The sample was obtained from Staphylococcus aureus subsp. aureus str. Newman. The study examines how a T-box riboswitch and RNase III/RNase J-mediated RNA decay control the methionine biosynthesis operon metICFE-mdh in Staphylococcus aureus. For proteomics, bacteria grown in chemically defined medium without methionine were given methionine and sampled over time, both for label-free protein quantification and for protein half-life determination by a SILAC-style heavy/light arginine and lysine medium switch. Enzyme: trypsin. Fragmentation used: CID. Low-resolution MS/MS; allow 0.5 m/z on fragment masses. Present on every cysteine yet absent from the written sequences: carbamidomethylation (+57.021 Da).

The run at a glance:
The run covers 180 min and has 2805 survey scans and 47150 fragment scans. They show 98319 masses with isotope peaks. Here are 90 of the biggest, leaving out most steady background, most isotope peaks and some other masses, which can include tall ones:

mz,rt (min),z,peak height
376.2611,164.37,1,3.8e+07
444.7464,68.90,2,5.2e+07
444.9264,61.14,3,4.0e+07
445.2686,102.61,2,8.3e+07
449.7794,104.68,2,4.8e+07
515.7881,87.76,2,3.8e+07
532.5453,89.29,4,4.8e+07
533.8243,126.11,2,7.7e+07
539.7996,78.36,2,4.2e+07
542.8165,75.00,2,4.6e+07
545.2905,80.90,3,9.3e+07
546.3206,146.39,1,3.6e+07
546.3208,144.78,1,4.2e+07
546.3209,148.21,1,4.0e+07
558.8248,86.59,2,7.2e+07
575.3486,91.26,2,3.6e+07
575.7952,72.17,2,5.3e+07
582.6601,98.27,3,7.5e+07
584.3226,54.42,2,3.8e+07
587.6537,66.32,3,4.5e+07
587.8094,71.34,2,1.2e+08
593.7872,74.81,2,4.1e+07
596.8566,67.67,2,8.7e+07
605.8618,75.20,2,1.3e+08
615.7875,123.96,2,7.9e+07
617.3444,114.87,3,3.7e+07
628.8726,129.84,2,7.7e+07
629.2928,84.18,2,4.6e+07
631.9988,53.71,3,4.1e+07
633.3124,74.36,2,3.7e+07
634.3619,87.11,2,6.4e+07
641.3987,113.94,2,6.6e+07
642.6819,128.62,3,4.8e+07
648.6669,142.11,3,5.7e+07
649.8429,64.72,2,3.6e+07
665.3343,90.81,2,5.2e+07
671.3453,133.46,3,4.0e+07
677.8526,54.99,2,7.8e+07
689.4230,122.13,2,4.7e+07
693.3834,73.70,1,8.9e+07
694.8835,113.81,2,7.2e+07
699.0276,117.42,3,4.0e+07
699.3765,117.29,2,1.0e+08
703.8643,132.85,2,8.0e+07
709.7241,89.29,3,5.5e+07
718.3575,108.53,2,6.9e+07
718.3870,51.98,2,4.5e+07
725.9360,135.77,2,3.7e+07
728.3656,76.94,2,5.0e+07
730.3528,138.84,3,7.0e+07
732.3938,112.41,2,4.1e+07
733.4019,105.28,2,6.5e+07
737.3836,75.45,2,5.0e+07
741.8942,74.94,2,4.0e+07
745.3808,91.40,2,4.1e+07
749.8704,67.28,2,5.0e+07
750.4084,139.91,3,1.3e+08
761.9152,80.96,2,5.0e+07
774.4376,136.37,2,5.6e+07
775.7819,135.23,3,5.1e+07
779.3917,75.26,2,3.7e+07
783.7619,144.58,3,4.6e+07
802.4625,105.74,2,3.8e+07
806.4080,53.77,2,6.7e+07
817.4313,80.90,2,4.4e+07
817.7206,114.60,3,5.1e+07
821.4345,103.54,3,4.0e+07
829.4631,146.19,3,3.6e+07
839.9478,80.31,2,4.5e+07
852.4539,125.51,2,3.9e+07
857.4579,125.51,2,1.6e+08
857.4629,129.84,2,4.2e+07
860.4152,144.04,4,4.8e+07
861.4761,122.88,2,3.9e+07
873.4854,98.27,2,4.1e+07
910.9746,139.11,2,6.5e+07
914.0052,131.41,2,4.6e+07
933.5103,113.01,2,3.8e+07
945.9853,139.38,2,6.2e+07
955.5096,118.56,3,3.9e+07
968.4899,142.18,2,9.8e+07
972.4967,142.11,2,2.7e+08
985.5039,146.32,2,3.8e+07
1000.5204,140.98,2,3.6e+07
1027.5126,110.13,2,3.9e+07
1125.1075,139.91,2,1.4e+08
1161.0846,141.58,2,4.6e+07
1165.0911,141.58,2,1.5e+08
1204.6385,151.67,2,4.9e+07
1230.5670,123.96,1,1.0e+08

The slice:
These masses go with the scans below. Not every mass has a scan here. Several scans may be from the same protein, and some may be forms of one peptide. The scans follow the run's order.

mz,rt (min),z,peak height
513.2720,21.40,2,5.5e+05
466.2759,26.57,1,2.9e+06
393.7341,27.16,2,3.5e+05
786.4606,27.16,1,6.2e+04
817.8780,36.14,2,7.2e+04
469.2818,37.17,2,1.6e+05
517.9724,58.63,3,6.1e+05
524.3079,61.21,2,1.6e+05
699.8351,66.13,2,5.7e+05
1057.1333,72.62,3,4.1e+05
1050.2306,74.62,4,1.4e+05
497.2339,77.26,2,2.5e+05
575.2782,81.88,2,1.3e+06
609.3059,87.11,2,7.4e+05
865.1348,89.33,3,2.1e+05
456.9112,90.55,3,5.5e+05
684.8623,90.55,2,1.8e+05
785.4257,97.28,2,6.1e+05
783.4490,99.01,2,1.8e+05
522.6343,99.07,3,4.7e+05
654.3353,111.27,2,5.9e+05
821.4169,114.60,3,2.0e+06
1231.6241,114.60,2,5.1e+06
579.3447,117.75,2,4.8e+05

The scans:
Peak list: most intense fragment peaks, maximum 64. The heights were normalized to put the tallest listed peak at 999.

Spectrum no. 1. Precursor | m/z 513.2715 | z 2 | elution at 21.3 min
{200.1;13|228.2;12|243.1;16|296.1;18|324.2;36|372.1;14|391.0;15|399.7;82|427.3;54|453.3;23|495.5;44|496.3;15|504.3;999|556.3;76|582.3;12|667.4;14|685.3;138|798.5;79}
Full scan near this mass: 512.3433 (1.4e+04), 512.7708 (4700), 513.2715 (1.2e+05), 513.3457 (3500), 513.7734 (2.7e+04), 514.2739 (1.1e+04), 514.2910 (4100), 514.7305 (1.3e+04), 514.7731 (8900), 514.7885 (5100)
Peptide: QVIEESGQK(+8.01)
Reliability: almost certain, 99%
Next best: -
Source protein: Oxidoreductase, short chain dehydrogenase/reductase family protein (NWMN_2229, A0A0H3KEP6)
Annotated peaks:
y4	427.3
y5	556.3
y6	685.3
y7	798.5
y7^2	399.7
b2	228.2
b3-NH3	324.2
b4-NH3	453.3
a2	200.1
prec-H2O^2	504.3

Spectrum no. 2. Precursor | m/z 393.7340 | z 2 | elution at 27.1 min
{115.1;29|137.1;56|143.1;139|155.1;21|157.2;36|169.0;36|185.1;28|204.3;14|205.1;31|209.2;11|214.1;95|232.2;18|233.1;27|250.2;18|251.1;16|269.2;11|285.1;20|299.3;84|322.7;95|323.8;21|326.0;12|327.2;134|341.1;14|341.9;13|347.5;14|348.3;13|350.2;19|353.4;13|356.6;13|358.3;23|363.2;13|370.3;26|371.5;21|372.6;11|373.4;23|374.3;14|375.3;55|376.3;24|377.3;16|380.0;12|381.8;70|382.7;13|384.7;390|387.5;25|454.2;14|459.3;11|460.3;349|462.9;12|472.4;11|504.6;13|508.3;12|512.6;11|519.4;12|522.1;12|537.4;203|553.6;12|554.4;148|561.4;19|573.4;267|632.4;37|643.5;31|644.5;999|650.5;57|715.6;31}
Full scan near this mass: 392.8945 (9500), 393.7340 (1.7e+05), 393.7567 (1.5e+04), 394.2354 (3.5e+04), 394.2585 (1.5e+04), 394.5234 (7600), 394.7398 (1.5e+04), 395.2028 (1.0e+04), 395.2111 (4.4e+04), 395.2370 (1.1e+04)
Peptide: AAAIAYAK(+8.01)
Reliability: almost certain, 99%
Next best: -
Source protein: Oxidoreductase, short chain dehydrogenase/reductase family protein (NWMN_2229, A0A0H3KEP6)
Annotated peaks:
y1	155.1
y4	460.3
y5	573.4
y6	644.5
y6^2	322.7
y7	715.6
y7^2	358.3
b2	143.1
b3	214.1
b4	327.2
b7	632.4
y1-H2O	137.1
a2	115.1
a4	299.3
a5	370.3
prec-H2O^2	384.7

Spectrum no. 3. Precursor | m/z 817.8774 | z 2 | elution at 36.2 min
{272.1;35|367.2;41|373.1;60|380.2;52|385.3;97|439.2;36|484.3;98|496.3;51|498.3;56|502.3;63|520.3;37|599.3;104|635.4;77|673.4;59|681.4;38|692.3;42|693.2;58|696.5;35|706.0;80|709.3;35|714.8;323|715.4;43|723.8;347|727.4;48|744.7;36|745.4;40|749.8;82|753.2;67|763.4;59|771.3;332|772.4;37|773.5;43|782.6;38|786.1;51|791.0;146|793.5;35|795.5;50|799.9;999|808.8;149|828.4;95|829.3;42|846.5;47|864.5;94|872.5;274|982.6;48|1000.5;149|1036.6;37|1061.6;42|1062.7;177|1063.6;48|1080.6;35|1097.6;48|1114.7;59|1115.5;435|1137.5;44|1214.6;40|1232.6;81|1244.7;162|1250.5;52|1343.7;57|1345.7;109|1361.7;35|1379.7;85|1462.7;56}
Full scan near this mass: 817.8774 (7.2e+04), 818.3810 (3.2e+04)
Peptide: STTTEDQTGDTLETK(+8.01)
Reliability: almost certain, 99%
Next best: -
Source protein: tRNA pseudouridine synthase B (truB, A6QGH0)
Annotated peaks:
y3	385.3
y4	498.3
y5	599.3
y7	771.3
y8	872.5
y9	1000.5
y10	1115.5
y11	1244.7
y12	1345.7
y12^2	673.4
y13^2	723.8
b5	520.3
b6	635.4
b7	763.4
b8	864.5
b10	1036.6
b11	1137.5
b12	1250.5
b13	1379.7
y3-H2O	367.2
y6-H2O	696.5
y9-H2O	982.6
y10-H2O	1097.6
b3-H2O	272.1
b4-H2O	373.1
b5-H2O	502.3
b7-H2O	745.4
b8-H2O	846.5
b12-H2O	1232.6
b13-H2O	1361.7
b14-H2O	1462.7
y6 or y13-H2O^2	714.8
prec-H2O^2	808.8
y7 13C	772.4

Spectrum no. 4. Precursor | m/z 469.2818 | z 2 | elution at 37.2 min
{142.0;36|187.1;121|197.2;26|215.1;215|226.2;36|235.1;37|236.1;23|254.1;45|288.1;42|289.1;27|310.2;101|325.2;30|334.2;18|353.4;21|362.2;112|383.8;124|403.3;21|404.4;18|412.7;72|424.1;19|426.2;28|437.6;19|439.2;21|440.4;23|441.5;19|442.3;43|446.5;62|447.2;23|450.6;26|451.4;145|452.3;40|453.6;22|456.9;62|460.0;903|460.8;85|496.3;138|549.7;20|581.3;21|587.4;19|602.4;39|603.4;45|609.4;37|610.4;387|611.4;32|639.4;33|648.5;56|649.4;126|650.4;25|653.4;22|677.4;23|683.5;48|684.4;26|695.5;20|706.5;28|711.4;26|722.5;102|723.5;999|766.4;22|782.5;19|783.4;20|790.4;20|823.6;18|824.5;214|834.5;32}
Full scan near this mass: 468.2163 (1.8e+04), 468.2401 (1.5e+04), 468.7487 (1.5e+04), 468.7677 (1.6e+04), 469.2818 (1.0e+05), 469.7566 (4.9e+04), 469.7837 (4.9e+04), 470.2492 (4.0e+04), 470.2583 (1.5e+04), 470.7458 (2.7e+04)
Peptide: ITINGNVAK(+8.01)
Reliability: almost certain, 99%
Next best: -
Source protein: RQC P-site tRNA stabilizing factor (rqcP, A0A2I7Y882)
Annotated peaks:
y2	226.2
y3	325.2
y4	439.2
y5	496.3
y6	610.4
y7	723.5
y7^2	362.2
y8	824.5
b2	215.1
b4	442.3
b8	783.4
b2-H2O	197.2
b3-H2O	310.2
b8-NH3	766.4
a2	187.1
prec-H2O^2	460.0
y6 13C	611.4

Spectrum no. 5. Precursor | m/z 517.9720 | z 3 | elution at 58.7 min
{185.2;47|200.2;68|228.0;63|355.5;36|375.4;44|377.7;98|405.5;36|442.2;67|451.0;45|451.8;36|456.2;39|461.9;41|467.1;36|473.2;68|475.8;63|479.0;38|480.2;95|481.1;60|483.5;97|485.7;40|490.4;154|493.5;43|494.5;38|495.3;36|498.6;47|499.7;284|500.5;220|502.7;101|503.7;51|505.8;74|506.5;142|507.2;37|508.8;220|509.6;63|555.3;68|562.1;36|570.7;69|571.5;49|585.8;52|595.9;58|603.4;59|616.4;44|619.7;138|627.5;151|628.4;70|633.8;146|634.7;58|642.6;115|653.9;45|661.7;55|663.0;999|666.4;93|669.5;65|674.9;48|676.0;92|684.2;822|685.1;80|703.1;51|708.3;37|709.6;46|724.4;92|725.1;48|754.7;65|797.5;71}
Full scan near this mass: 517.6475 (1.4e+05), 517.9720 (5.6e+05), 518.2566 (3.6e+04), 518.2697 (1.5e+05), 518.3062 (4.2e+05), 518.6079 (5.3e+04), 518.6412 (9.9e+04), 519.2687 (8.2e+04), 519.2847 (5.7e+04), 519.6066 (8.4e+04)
Peptide: none found

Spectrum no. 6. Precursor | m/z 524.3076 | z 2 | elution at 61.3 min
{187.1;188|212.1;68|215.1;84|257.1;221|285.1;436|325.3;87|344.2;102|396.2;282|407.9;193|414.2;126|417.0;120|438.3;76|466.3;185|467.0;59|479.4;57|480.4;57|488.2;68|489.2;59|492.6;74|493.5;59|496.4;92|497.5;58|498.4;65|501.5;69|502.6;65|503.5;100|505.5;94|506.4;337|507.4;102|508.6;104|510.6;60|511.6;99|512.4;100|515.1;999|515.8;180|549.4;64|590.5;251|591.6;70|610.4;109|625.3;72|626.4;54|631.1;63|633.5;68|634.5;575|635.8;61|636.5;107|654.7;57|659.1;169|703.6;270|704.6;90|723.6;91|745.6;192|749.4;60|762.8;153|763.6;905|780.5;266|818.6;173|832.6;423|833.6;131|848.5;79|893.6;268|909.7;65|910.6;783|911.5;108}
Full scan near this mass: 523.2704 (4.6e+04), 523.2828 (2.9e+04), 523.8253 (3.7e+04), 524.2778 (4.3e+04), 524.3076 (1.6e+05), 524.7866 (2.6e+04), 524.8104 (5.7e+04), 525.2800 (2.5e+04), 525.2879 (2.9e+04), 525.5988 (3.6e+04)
Peptide: HFEPVLGIK(+8.01)
Reliability: almost certain, 99%
Next best: -
Source protein: Uncharacterized protein (NWMN_1640, A0A0H3K912)
Annotated peaks:
y3	325.3
y4	438.3
y6	634.5
y7	763.6
y8	910.6
b2	285.1
b3	414.2
b5	610.4
b7	780.5
b8	893.6
y7-H2O	745.6
b3-H2O	396.2
prec-H2O^2	515.1
y8 13C	911.5

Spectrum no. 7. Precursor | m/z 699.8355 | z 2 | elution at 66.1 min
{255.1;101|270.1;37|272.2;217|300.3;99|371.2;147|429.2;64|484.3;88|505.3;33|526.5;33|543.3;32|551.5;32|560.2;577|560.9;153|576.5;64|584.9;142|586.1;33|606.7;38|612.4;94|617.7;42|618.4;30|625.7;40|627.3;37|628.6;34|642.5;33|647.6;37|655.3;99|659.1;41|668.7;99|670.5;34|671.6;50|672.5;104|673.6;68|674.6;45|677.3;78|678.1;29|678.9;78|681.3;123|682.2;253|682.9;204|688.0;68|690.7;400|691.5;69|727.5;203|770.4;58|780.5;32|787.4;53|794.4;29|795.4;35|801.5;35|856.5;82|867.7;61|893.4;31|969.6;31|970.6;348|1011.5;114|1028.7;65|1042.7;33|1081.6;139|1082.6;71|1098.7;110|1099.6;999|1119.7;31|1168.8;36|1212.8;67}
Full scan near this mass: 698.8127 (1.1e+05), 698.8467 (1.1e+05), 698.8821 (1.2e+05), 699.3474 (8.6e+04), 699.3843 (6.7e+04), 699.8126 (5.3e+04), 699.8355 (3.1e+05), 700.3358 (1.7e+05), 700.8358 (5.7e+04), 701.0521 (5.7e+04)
Peptide: WIENEDQITDK(+8.01)
Reliability: almost certain, 99%
Next best: -
Source protein: Peptide chain release factor 3 (prfC, A6QFN0)
Annotated peaks:
y2	270.1
y3	371.2
y4	484.3
y5	612.4
y6	727.5
y7	856.5
y8	970.6
y9	1099.6
y10	1212.8
b2	300.3
b4	543.3
b5	672.5
b6	787.4
b8	1028.7
y9-H2O	1081.6
b4-NH3	526.5
b5-NH3	655.3
b6-NH3	770.4
b8-NH3	1011.5
a2	272.2
prec-H2O^2	690.7

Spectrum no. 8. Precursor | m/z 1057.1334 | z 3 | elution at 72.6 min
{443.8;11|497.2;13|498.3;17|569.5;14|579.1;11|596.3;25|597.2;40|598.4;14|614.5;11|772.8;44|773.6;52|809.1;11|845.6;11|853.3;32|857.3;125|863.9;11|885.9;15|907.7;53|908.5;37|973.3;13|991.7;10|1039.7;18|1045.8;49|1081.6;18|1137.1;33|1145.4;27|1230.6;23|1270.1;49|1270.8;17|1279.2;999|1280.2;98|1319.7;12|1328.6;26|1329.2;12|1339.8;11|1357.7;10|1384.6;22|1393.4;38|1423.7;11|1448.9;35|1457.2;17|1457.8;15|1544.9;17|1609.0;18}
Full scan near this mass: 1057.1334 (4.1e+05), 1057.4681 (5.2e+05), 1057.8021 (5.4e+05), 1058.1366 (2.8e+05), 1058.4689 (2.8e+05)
Peptide: QEQEVPGLQSEMTPAPDCGETSYQGHQR(+10.01)
Reliability: highly likely, 90%
Next best: -
Source protein: Oxidoreductase, short chain dehydrogenase/reductase family protein (NWMN_2229, A0A0H3KEP6)
Annotated peaks:
y13^2	772.8
y15^2	857.3
y16^2	907.7
y20^2	1145.4
b5-H2O	596.3
b5-NH3	597.2
b5-NH3 13C	598.4

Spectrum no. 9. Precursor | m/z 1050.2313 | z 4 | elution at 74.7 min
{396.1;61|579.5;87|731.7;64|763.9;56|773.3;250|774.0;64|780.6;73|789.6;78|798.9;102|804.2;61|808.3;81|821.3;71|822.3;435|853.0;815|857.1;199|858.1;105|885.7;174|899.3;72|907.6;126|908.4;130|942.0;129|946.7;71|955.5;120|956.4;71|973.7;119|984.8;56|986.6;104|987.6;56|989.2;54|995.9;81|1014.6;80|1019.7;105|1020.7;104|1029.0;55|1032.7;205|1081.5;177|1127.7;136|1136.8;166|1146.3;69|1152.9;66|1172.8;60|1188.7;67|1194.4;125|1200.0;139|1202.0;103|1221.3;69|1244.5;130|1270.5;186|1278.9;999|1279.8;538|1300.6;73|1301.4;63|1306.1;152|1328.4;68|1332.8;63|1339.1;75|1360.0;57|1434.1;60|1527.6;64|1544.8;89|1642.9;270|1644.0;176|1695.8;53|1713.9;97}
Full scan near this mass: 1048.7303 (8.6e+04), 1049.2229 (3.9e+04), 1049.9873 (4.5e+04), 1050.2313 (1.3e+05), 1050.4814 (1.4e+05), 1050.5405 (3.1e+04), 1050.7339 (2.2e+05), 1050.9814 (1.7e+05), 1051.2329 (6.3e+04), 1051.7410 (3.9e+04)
Peptide: FK(+8.01)TTDYEK(+8.01)QEQEVPGLQSEMTPAPDCGETSYQGHQR(+10.01)
Reliability: almost certain, 99%
Next best: -
Source protein: Oxidoreductase, short chain dehydrogenase/reductase family protein (NWMN_2229, A0A0H3KEP6)
Annotated peaks:
y8	986.6
y13	1544.8
y14^2	808.3
y15^2	857.1
y16^2	907.6
y21^2	1202.0
y23^2	1278.9
y23^3	853.0
y27^3	1014.6
y31^3	1200.0
b9^2	579.5
b13	1642.9
b13^2	822.3
b16^2	955.5
b17^2	1019.7
b19^2	1127.7
b31^3	1188.7
y13-NH3	1527.6
y15-NH3	1695.8
y22-H2O^2	1221.3
b23^3 or y7	885.7
y8 13C	987.6
b13 13C	1644.0

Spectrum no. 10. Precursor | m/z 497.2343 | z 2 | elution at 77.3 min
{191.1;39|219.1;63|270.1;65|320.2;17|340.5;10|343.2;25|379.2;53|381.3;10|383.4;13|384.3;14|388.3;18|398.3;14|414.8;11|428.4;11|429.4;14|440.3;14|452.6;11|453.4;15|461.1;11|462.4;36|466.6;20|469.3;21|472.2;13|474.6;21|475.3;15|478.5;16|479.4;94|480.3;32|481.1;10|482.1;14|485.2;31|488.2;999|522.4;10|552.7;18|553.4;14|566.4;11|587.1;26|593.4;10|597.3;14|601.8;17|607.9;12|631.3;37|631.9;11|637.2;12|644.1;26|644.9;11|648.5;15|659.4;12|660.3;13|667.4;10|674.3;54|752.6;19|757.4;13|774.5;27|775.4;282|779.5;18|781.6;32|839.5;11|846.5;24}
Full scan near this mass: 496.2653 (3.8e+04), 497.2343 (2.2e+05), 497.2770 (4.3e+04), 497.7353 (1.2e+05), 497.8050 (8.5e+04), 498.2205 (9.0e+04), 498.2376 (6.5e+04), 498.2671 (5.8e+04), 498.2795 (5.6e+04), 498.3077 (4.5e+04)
Peptide: FATSDWMK(+8.01)
Reliability: almost certain, 99%
Next best: -
Source protein: Peptide chain release factor 3 (prfC, A6QFN0)
Annotated peaks:
y4	587.1
y5	674.3
y6	775.4
y7	846.5
b2	219.1
a2	191.1
prec-H2O^2	488.2

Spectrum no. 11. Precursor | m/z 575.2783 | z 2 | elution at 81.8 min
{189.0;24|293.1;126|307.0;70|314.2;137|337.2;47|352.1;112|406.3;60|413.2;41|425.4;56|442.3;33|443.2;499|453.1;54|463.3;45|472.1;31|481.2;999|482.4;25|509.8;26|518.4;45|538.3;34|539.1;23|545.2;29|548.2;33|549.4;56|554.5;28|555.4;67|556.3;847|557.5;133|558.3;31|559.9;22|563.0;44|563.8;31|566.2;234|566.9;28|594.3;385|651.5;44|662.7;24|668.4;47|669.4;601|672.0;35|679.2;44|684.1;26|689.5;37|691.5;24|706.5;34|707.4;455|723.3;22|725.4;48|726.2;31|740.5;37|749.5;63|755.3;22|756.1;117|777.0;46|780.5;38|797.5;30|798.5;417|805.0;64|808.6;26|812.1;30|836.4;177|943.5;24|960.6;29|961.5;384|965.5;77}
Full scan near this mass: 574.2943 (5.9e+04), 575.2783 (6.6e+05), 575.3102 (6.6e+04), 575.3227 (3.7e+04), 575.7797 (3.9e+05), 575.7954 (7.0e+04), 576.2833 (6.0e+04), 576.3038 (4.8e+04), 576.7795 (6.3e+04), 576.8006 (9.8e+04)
Peptide: GMYEIIEER(+10.01)
Reliability: almost certain, 99%
Next best: -
Source protein: RQC P-site tRNA stabilizing factor (rqcP, A0A2I7Y882)
Annotated peaks:
y2	314.2
y3	443.2
y4	556.3
y5	669.4
y6	798.5
y7	961.5
b3	352.1
b4	481.2
b5	594.3
b6	707.4
b7	836.4
b8	965.5
y4-H2O	538.3
y6-H2O	780.5
y7-H2O	943.5
prec-H2O^2	566.2
b4 13C	482.4
y4 13C	557.5

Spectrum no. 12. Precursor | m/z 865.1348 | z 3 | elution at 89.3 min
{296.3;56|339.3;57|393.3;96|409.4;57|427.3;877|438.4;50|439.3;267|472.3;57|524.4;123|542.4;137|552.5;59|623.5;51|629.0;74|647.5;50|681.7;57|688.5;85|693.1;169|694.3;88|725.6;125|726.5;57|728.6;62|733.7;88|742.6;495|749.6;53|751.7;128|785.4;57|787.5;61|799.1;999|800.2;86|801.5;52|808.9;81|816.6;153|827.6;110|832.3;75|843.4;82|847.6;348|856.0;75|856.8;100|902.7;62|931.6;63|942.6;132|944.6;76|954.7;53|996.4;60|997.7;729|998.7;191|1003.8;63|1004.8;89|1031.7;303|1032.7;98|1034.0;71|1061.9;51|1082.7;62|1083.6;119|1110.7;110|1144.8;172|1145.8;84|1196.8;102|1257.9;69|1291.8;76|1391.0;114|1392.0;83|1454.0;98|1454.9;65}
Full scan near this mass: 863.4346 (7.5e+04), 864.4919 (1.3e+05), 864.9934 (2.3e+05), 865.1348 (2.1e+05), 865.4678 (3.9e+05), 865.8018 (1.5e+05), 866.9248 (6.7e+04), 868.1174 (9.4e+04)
Peptide: K(+8.01)IGHTGTLDPEVAGVLPVCIGNATR(+10.01)
Reliability: highly likely, 90%
Next best: -
Source protein: tRNA pseudouridine synthase B (truB, A6QGH0)
Annotated peaks:
y9	997.7
y10	1110.7
y16^2	832.3
b8	816.6
b9	931.6
b12^2	629.0
b14^2	693.1
b15^2	742.6
b16^2	799.1
b17^2	847.6
b20^2	1034.0
y3-H2O	339.3
y6-H2O	623.5
b4-NH3	427.3
b15-H2O^2	733.7
y9 13C	998.7

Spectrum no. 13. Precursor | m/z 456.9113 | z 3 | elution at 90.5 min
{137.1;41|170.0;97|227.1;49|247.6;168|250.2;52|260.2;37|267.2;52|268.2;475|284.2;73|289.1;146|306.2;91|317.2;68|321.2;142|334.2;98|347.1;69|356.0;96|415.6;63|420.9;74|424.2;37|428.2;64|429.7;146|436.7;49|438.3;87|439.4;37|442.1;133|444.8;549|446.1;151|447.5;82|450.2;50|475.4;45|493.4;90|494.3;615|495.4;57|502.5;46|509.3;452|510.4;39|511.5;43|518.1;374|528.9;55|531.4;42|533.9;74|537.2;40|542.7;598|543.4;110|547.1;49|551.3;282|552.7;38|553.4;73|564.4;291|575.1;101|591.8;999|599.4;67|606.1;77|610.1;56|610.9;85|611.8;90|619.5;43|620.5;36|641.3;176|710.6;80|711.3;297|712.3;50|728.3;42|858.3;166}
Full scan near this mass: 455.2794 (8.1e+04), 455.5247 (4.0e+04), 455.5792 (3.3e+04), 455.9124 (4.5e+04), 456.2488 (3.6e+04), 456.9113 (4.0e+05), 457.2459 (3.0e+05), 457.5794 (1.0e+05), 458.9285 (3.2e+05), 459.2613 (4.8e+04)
Peptide: WFEEK(+8.01)FPEIK(+8.01)
Reliability: almost certain, 99%
Next best: -
Source protein: Peptide chain release factor 3 (prfC, A6QFN0)
Annotated peaks:
y2	268.2
y4	494.3
y4^2	247.6
y5	641.3
y5^2	321.2
y8^2	518.1
y9^2	591.8
b2	334.2
b5	728.3
b6^2	438.3
b8^2	551.3
y1-H2O	137.1
y2-H2O	250.2
y7-H2O^2	444.8
y8-H2O^2	509.3
a2	306.2
b8-H2O^2 or b8-NH3^2	542.7
y4 13C	495.4

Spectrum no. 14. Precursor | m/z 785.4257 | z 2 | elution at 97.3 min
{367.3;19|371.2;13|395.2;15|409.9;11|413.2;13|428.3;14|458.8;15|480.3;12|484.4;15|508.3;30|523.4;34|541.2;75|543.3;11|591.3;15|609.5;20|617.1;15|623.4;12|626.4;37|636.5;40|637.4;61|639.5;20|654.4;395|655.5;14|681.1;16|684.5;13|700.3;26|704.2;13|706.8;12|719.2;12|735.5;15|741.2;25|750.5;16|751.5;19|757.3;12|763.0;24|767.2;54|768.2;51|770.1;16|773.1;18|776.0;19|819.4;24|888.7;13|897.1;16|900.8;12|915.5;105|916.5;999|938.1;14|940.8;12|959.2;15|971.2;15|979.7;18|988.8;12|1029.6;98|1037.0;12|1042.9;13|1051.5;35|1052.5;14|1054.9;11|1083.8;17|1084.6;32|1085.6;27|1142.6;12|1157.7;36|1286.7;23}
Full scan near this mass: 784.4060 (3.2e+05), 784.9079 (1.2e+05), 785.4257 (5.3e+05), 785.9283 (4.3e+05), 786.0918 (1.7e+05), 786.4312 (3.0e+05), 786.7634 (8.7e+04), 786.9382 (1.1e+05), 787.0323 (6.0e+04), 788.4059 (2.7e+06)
Peptide: GIIEQIPPMYSSVK(+8.01)
Reliability: almost certain, 99%
Next best: -
Source protein: tRNA pseudouridine synthase B (truB, A6QGH0)
Annotated peaks:
y7	819.4
y8	916.5
y9	1029.6
y10	1157.7
y11	1286.7
b5	541.2
b6	654.4
b5-H2O	523.4
b6-H2O	636.5
b6-NH3	637.4
a6	626.4
b6 13C	655.5

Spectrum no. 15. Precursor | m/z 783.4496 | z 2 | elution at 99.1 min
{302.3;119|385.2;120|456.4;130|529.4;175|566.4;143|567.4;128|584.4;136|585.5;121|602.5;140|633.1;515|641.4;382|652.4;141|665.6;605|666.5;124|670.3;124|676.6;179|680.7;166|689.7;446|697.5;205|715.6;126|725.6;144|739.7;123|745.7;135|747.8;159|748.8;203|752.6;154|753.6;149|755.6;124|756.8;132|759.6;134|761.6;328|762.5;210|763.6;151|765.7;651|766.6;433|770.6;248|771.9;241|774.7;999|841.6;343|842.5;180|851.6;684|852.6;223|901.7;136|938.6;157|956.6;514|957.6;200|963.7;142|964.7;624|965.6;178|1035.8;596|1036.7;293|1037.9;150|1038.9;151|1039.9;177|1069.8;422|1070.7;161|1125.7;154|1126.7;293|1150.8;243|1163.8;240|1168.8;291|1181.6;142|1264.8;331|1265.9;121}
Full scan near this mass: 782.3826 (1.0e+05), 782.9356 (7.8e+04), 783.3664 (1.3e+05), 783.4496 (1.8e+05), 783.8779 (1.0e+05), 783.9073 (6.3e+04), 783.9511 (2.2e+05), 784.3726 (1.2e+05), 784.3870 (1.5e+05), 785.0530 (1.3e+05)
Peptide: STLTQALADK(+8.01)LNFK(+8.01)
Reliability: almost certain, 99%
Next best: -
Source protein: Uncharacterized protein (NWMN_0518, A0A0H3K765)
Annotated peaks:
y4	529.4
y5	665.6
y7	851.6
y8	964.7
y9	1035.8
y10	1163.8
y12^2	689.7
b6	602.5
b7	715.6
b9	901.7
b11	1150.8
b4-H2O	385.2
b6-H2O	584.4
b7-H2O	697.5
b3 or y2	302.3
y11^2 or b12^2	633.1
y11 or b12	1264.8
prec-H2O^2	774.7
y5 13C	666.5
y7 13C	852.6
y8 13C	965.6
y9 13C	1036.7

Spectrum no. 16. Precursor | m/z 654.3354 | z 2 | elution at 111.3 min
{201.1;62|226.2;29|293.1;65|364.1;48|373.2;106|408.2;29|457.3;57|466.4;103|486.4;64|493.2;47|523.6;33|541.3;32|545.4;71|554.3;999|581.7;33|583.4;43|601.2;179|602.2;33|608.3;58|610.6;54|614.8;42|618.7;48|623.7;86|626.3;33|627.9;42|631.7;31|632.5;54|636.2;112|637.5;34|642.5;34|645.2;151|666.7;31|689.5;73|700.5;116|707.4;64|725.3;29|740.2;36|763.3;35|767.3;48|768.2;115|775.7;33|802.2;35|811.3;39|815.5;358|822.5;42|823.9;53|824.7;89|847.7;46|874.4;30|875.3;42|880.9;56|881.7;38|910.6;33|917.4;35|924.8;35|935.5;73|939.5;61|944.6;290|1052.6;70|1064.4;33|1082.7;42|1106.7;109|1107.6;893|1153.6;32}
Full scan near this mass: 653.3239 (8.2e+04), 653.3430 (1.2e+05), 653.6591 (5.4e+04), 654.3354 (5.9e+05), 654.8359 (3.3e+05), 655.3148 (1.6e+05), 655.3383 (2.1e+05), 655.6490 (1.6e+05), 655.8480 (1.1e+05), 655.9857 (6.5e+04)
Peptide: SIYEDVDIFAK(+8.01)
Reliability: almost certain, 99%
Next best: -
Source protein: Uncharacterized protein (NWMN_0518, A0A0H3K765)
Annotated peaks:
y2	226.2
y3	373.2
y4	486.4
y5	601.2
y6	700.5
y7	815.5
y8	944.6
y9	1107.6
y9^2	554.3
b2	201.1
b4	493.2
b5	608.3
b6	707.4
b7	822.5
b8	935.5
b9	1082.7
b10	1153.6
y5-H2O	583.4
b6-H2O	689.5
b8-H2O	917.4
prec-H2O^2	645.2
y5 13C	602.2

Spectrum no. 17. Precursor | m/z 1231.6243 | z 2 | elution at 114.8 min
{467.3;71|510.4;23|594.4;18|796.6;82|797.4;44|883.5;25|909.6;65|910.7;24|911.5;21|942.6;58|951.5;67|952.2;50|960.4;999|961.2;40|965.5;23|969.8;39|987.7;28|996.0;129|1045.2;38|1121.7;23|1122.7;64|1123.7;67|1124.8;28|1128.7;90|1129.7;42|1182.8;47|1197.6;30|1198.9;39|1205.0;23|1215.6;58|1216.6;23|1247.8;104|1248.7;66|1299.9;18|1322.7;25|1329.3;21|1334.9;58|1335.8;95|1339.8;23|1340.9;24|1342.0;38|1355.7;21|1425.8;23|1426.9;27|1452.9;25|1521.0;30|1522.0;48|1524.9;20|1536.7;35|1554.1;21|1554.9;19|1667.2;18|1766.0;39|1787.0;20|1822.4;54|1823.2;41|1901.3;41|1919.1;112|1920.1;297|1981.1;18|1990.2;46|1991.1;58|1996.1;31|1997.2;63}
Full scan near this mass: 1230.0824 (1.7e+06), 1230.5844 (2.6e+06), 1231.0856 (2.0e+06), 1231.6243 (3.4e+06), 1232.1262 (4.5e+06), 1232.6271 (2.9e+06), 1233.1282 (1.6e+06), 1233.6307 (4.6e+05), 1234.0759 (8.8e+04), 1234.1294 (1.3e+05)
Peptide: VNCVAPGPFWSPLQISGGQPQSK(+8.01)
Reliability: almost certain, 99%
Next best: -
Source protein: Oxidoreductase, short chain dehydrogenase/reductase family protein (NWMN_2229, A0A0H3KEP6)
Annotated peaks:
y4	467.3
y8	796.6
y9	909.6
y12	1247.8
y13	1334.9
y14	1521.0
y18	1919.1
y18^2	960.4
y19	1990.2
y19^2	996.0
y20^2	1045.2
b9	942.6
b10	1128.7
b11	1215.6
b13	1425.8
b14	1554.1
b19	1996.1
b11-H2O	1197.6
y8 13C	797.4
y9 13C	910.7
b10 13C	1129.7
b11 13C	1216.6
y12 13C	1248.7
b14 13C	1554.9
y19 13C	1991.1

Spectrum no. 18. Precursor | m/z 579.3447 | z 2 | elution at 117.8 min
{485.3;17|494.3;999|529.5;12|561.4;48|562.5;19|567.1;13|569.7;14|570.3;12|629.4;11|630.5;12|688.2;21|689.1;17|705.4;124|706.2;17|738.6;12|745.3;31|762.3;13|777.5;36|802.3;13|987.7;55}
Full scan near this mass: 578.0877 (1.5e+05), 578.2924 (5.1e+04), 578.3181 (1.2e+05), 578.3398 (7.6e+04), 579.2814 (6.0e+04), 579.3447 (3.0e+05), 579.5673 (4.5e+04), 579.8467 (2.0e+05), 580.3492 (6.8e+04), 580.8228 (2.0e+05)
Peptide: GIPIFTFINK(+8.01)
Reliability: highly likely, 85%
Next best: -
Source protein: Peptide chain release factor 3 (prfC, A6QFN0)
Annotated peaks:
y6	777.5
y8	987.7
y8^2	494.3
b6	629.4

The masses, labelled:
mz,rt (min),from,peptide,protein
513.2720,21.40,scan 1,QVIEESGQK(+8.01),"Oxidoreductase, short chain dehydrogenase/reductase family protein (A0A0H3KEP6)"
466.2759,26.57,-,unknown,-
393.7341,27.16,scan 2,AAAIAYAK(+8.01),"Oxidoreductase, short chain dehydrogenase/reductase family protein (A0A0H3KEP6)"
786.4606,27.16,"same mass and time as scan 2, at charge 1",AAAIAYAK(+8.01),"Oxidoreductase, short chain dehydrogenase/reductase family protein (A0A0H3KEP6)"
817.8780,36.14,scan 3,STTTEDQTGDTLETK(+8.01),truB
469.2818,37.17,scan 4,ITINGNVAK(+8.01),rqcP
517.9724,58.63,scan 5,unknown,-
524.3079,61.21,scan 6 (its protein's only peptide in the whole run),HFEPVLGIK(+8.01),Uncharacterized protein (A0A0H3K912) (rests on one peptide)
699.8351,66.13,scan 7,WIENEDQITDK(+8.01),prfC
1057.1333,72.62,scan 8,QEQEVPGLQSEMTPAPDCGETSYQGHQR(+10.01),"Oxidoreductase, short chain dehydrogenase/reductase family protein (A0A0H3KEP6)"
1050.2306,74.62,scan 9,FK(+8.01)TTDYEK(+8.01)QEQEVPGLQSEMTPAPDCGETSYQGHQR(+10.01),"Oxidoreductase, short chain dehydrogenase/reductase family protein (A0A0H3KEP6)"
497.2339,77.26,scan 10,FATSDWMK(+8.01),prfC
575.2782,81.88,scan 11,GMYEIIEER(+10.01),rqcP
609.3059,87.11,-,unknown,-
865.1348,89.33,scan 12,K(+8.01)IGHTGTLDPEVAGVLPVCIGNATR(+10.01),truB
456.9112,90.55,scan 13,WFEEK(+8.01)FPEIK(+8.01),prfC
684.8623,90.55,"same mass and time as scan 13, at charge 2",WFEEK(+8.01)FPEIK(+8.01),prfC
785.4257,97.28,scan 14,GIIEQIPPMYSSVK(+8.01),truB
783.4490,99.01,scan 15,STLTQALADK(+8.01)LNFK(+8.01),Uncharacterized protein (A0A0H3K765)
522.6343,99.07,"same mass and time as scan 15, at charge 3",STLTQALADK(+8.01)LNFK(+8.01),Uncharacterized protein (A0A0H3K765)
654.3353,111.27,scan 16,SIYEDVDIFAK(+8.01),Uncharacterized protein (A0A0H3K765)
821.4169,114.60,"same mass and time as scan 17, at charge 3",VNCVAPGPFWSPLQISGGQPQSK(+8.01),"Oxidoreductase, short chain dehydrogenase/reductase family protein (A0A0H3KEP6)"
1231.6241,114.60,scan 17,VNCVAPGPFWSPLQISGGQPQSK(+8.01),"Oxidoreductase, short chain dehydrogenase/reductase family protein (A0A0H3KEP6)"
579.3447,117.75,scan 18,GIPIFTFINK(+8.01),prfC

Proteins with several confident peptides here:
- Scans 1, 2, 8, 9 and 17: 5 peptides of Oxidoreductase, short chain dehydrogenase/reductase family protein (NWMN_2229, A0A0H3KEP6). These scans cover residues 10-45, 63-70, 92-100 and 223-245 of its 293 residues.
- Scans 3, 12 and 14: 3 peptides of tRNA pseudouridine synthase B (truB, A6QGH0). These scans cover residues 31-55, 76-90 and 111-124 of its 305 residues.
- Scans 4 and 11: 2 peptides of RQC P-site tRNA stabilizing factor (rqcP, A0A2I7Y882). These scans cover residues 28-36 and 74-82 of its 87 residues.
- Scans 7, 10, 13 and 18: 4 peptides of Peptide chain release factor 3 (prfC, A6QFN0). These scans cover residues 51-58, 131-140, 468-478 and 506-515 of its 520 residues.
- Scans 15 and 16: 2 peptides of Uncharacterized protein (NWMN_0518, A0A0H3K765). These scans cover residues 23-36 and 89-99 of its 220 residues.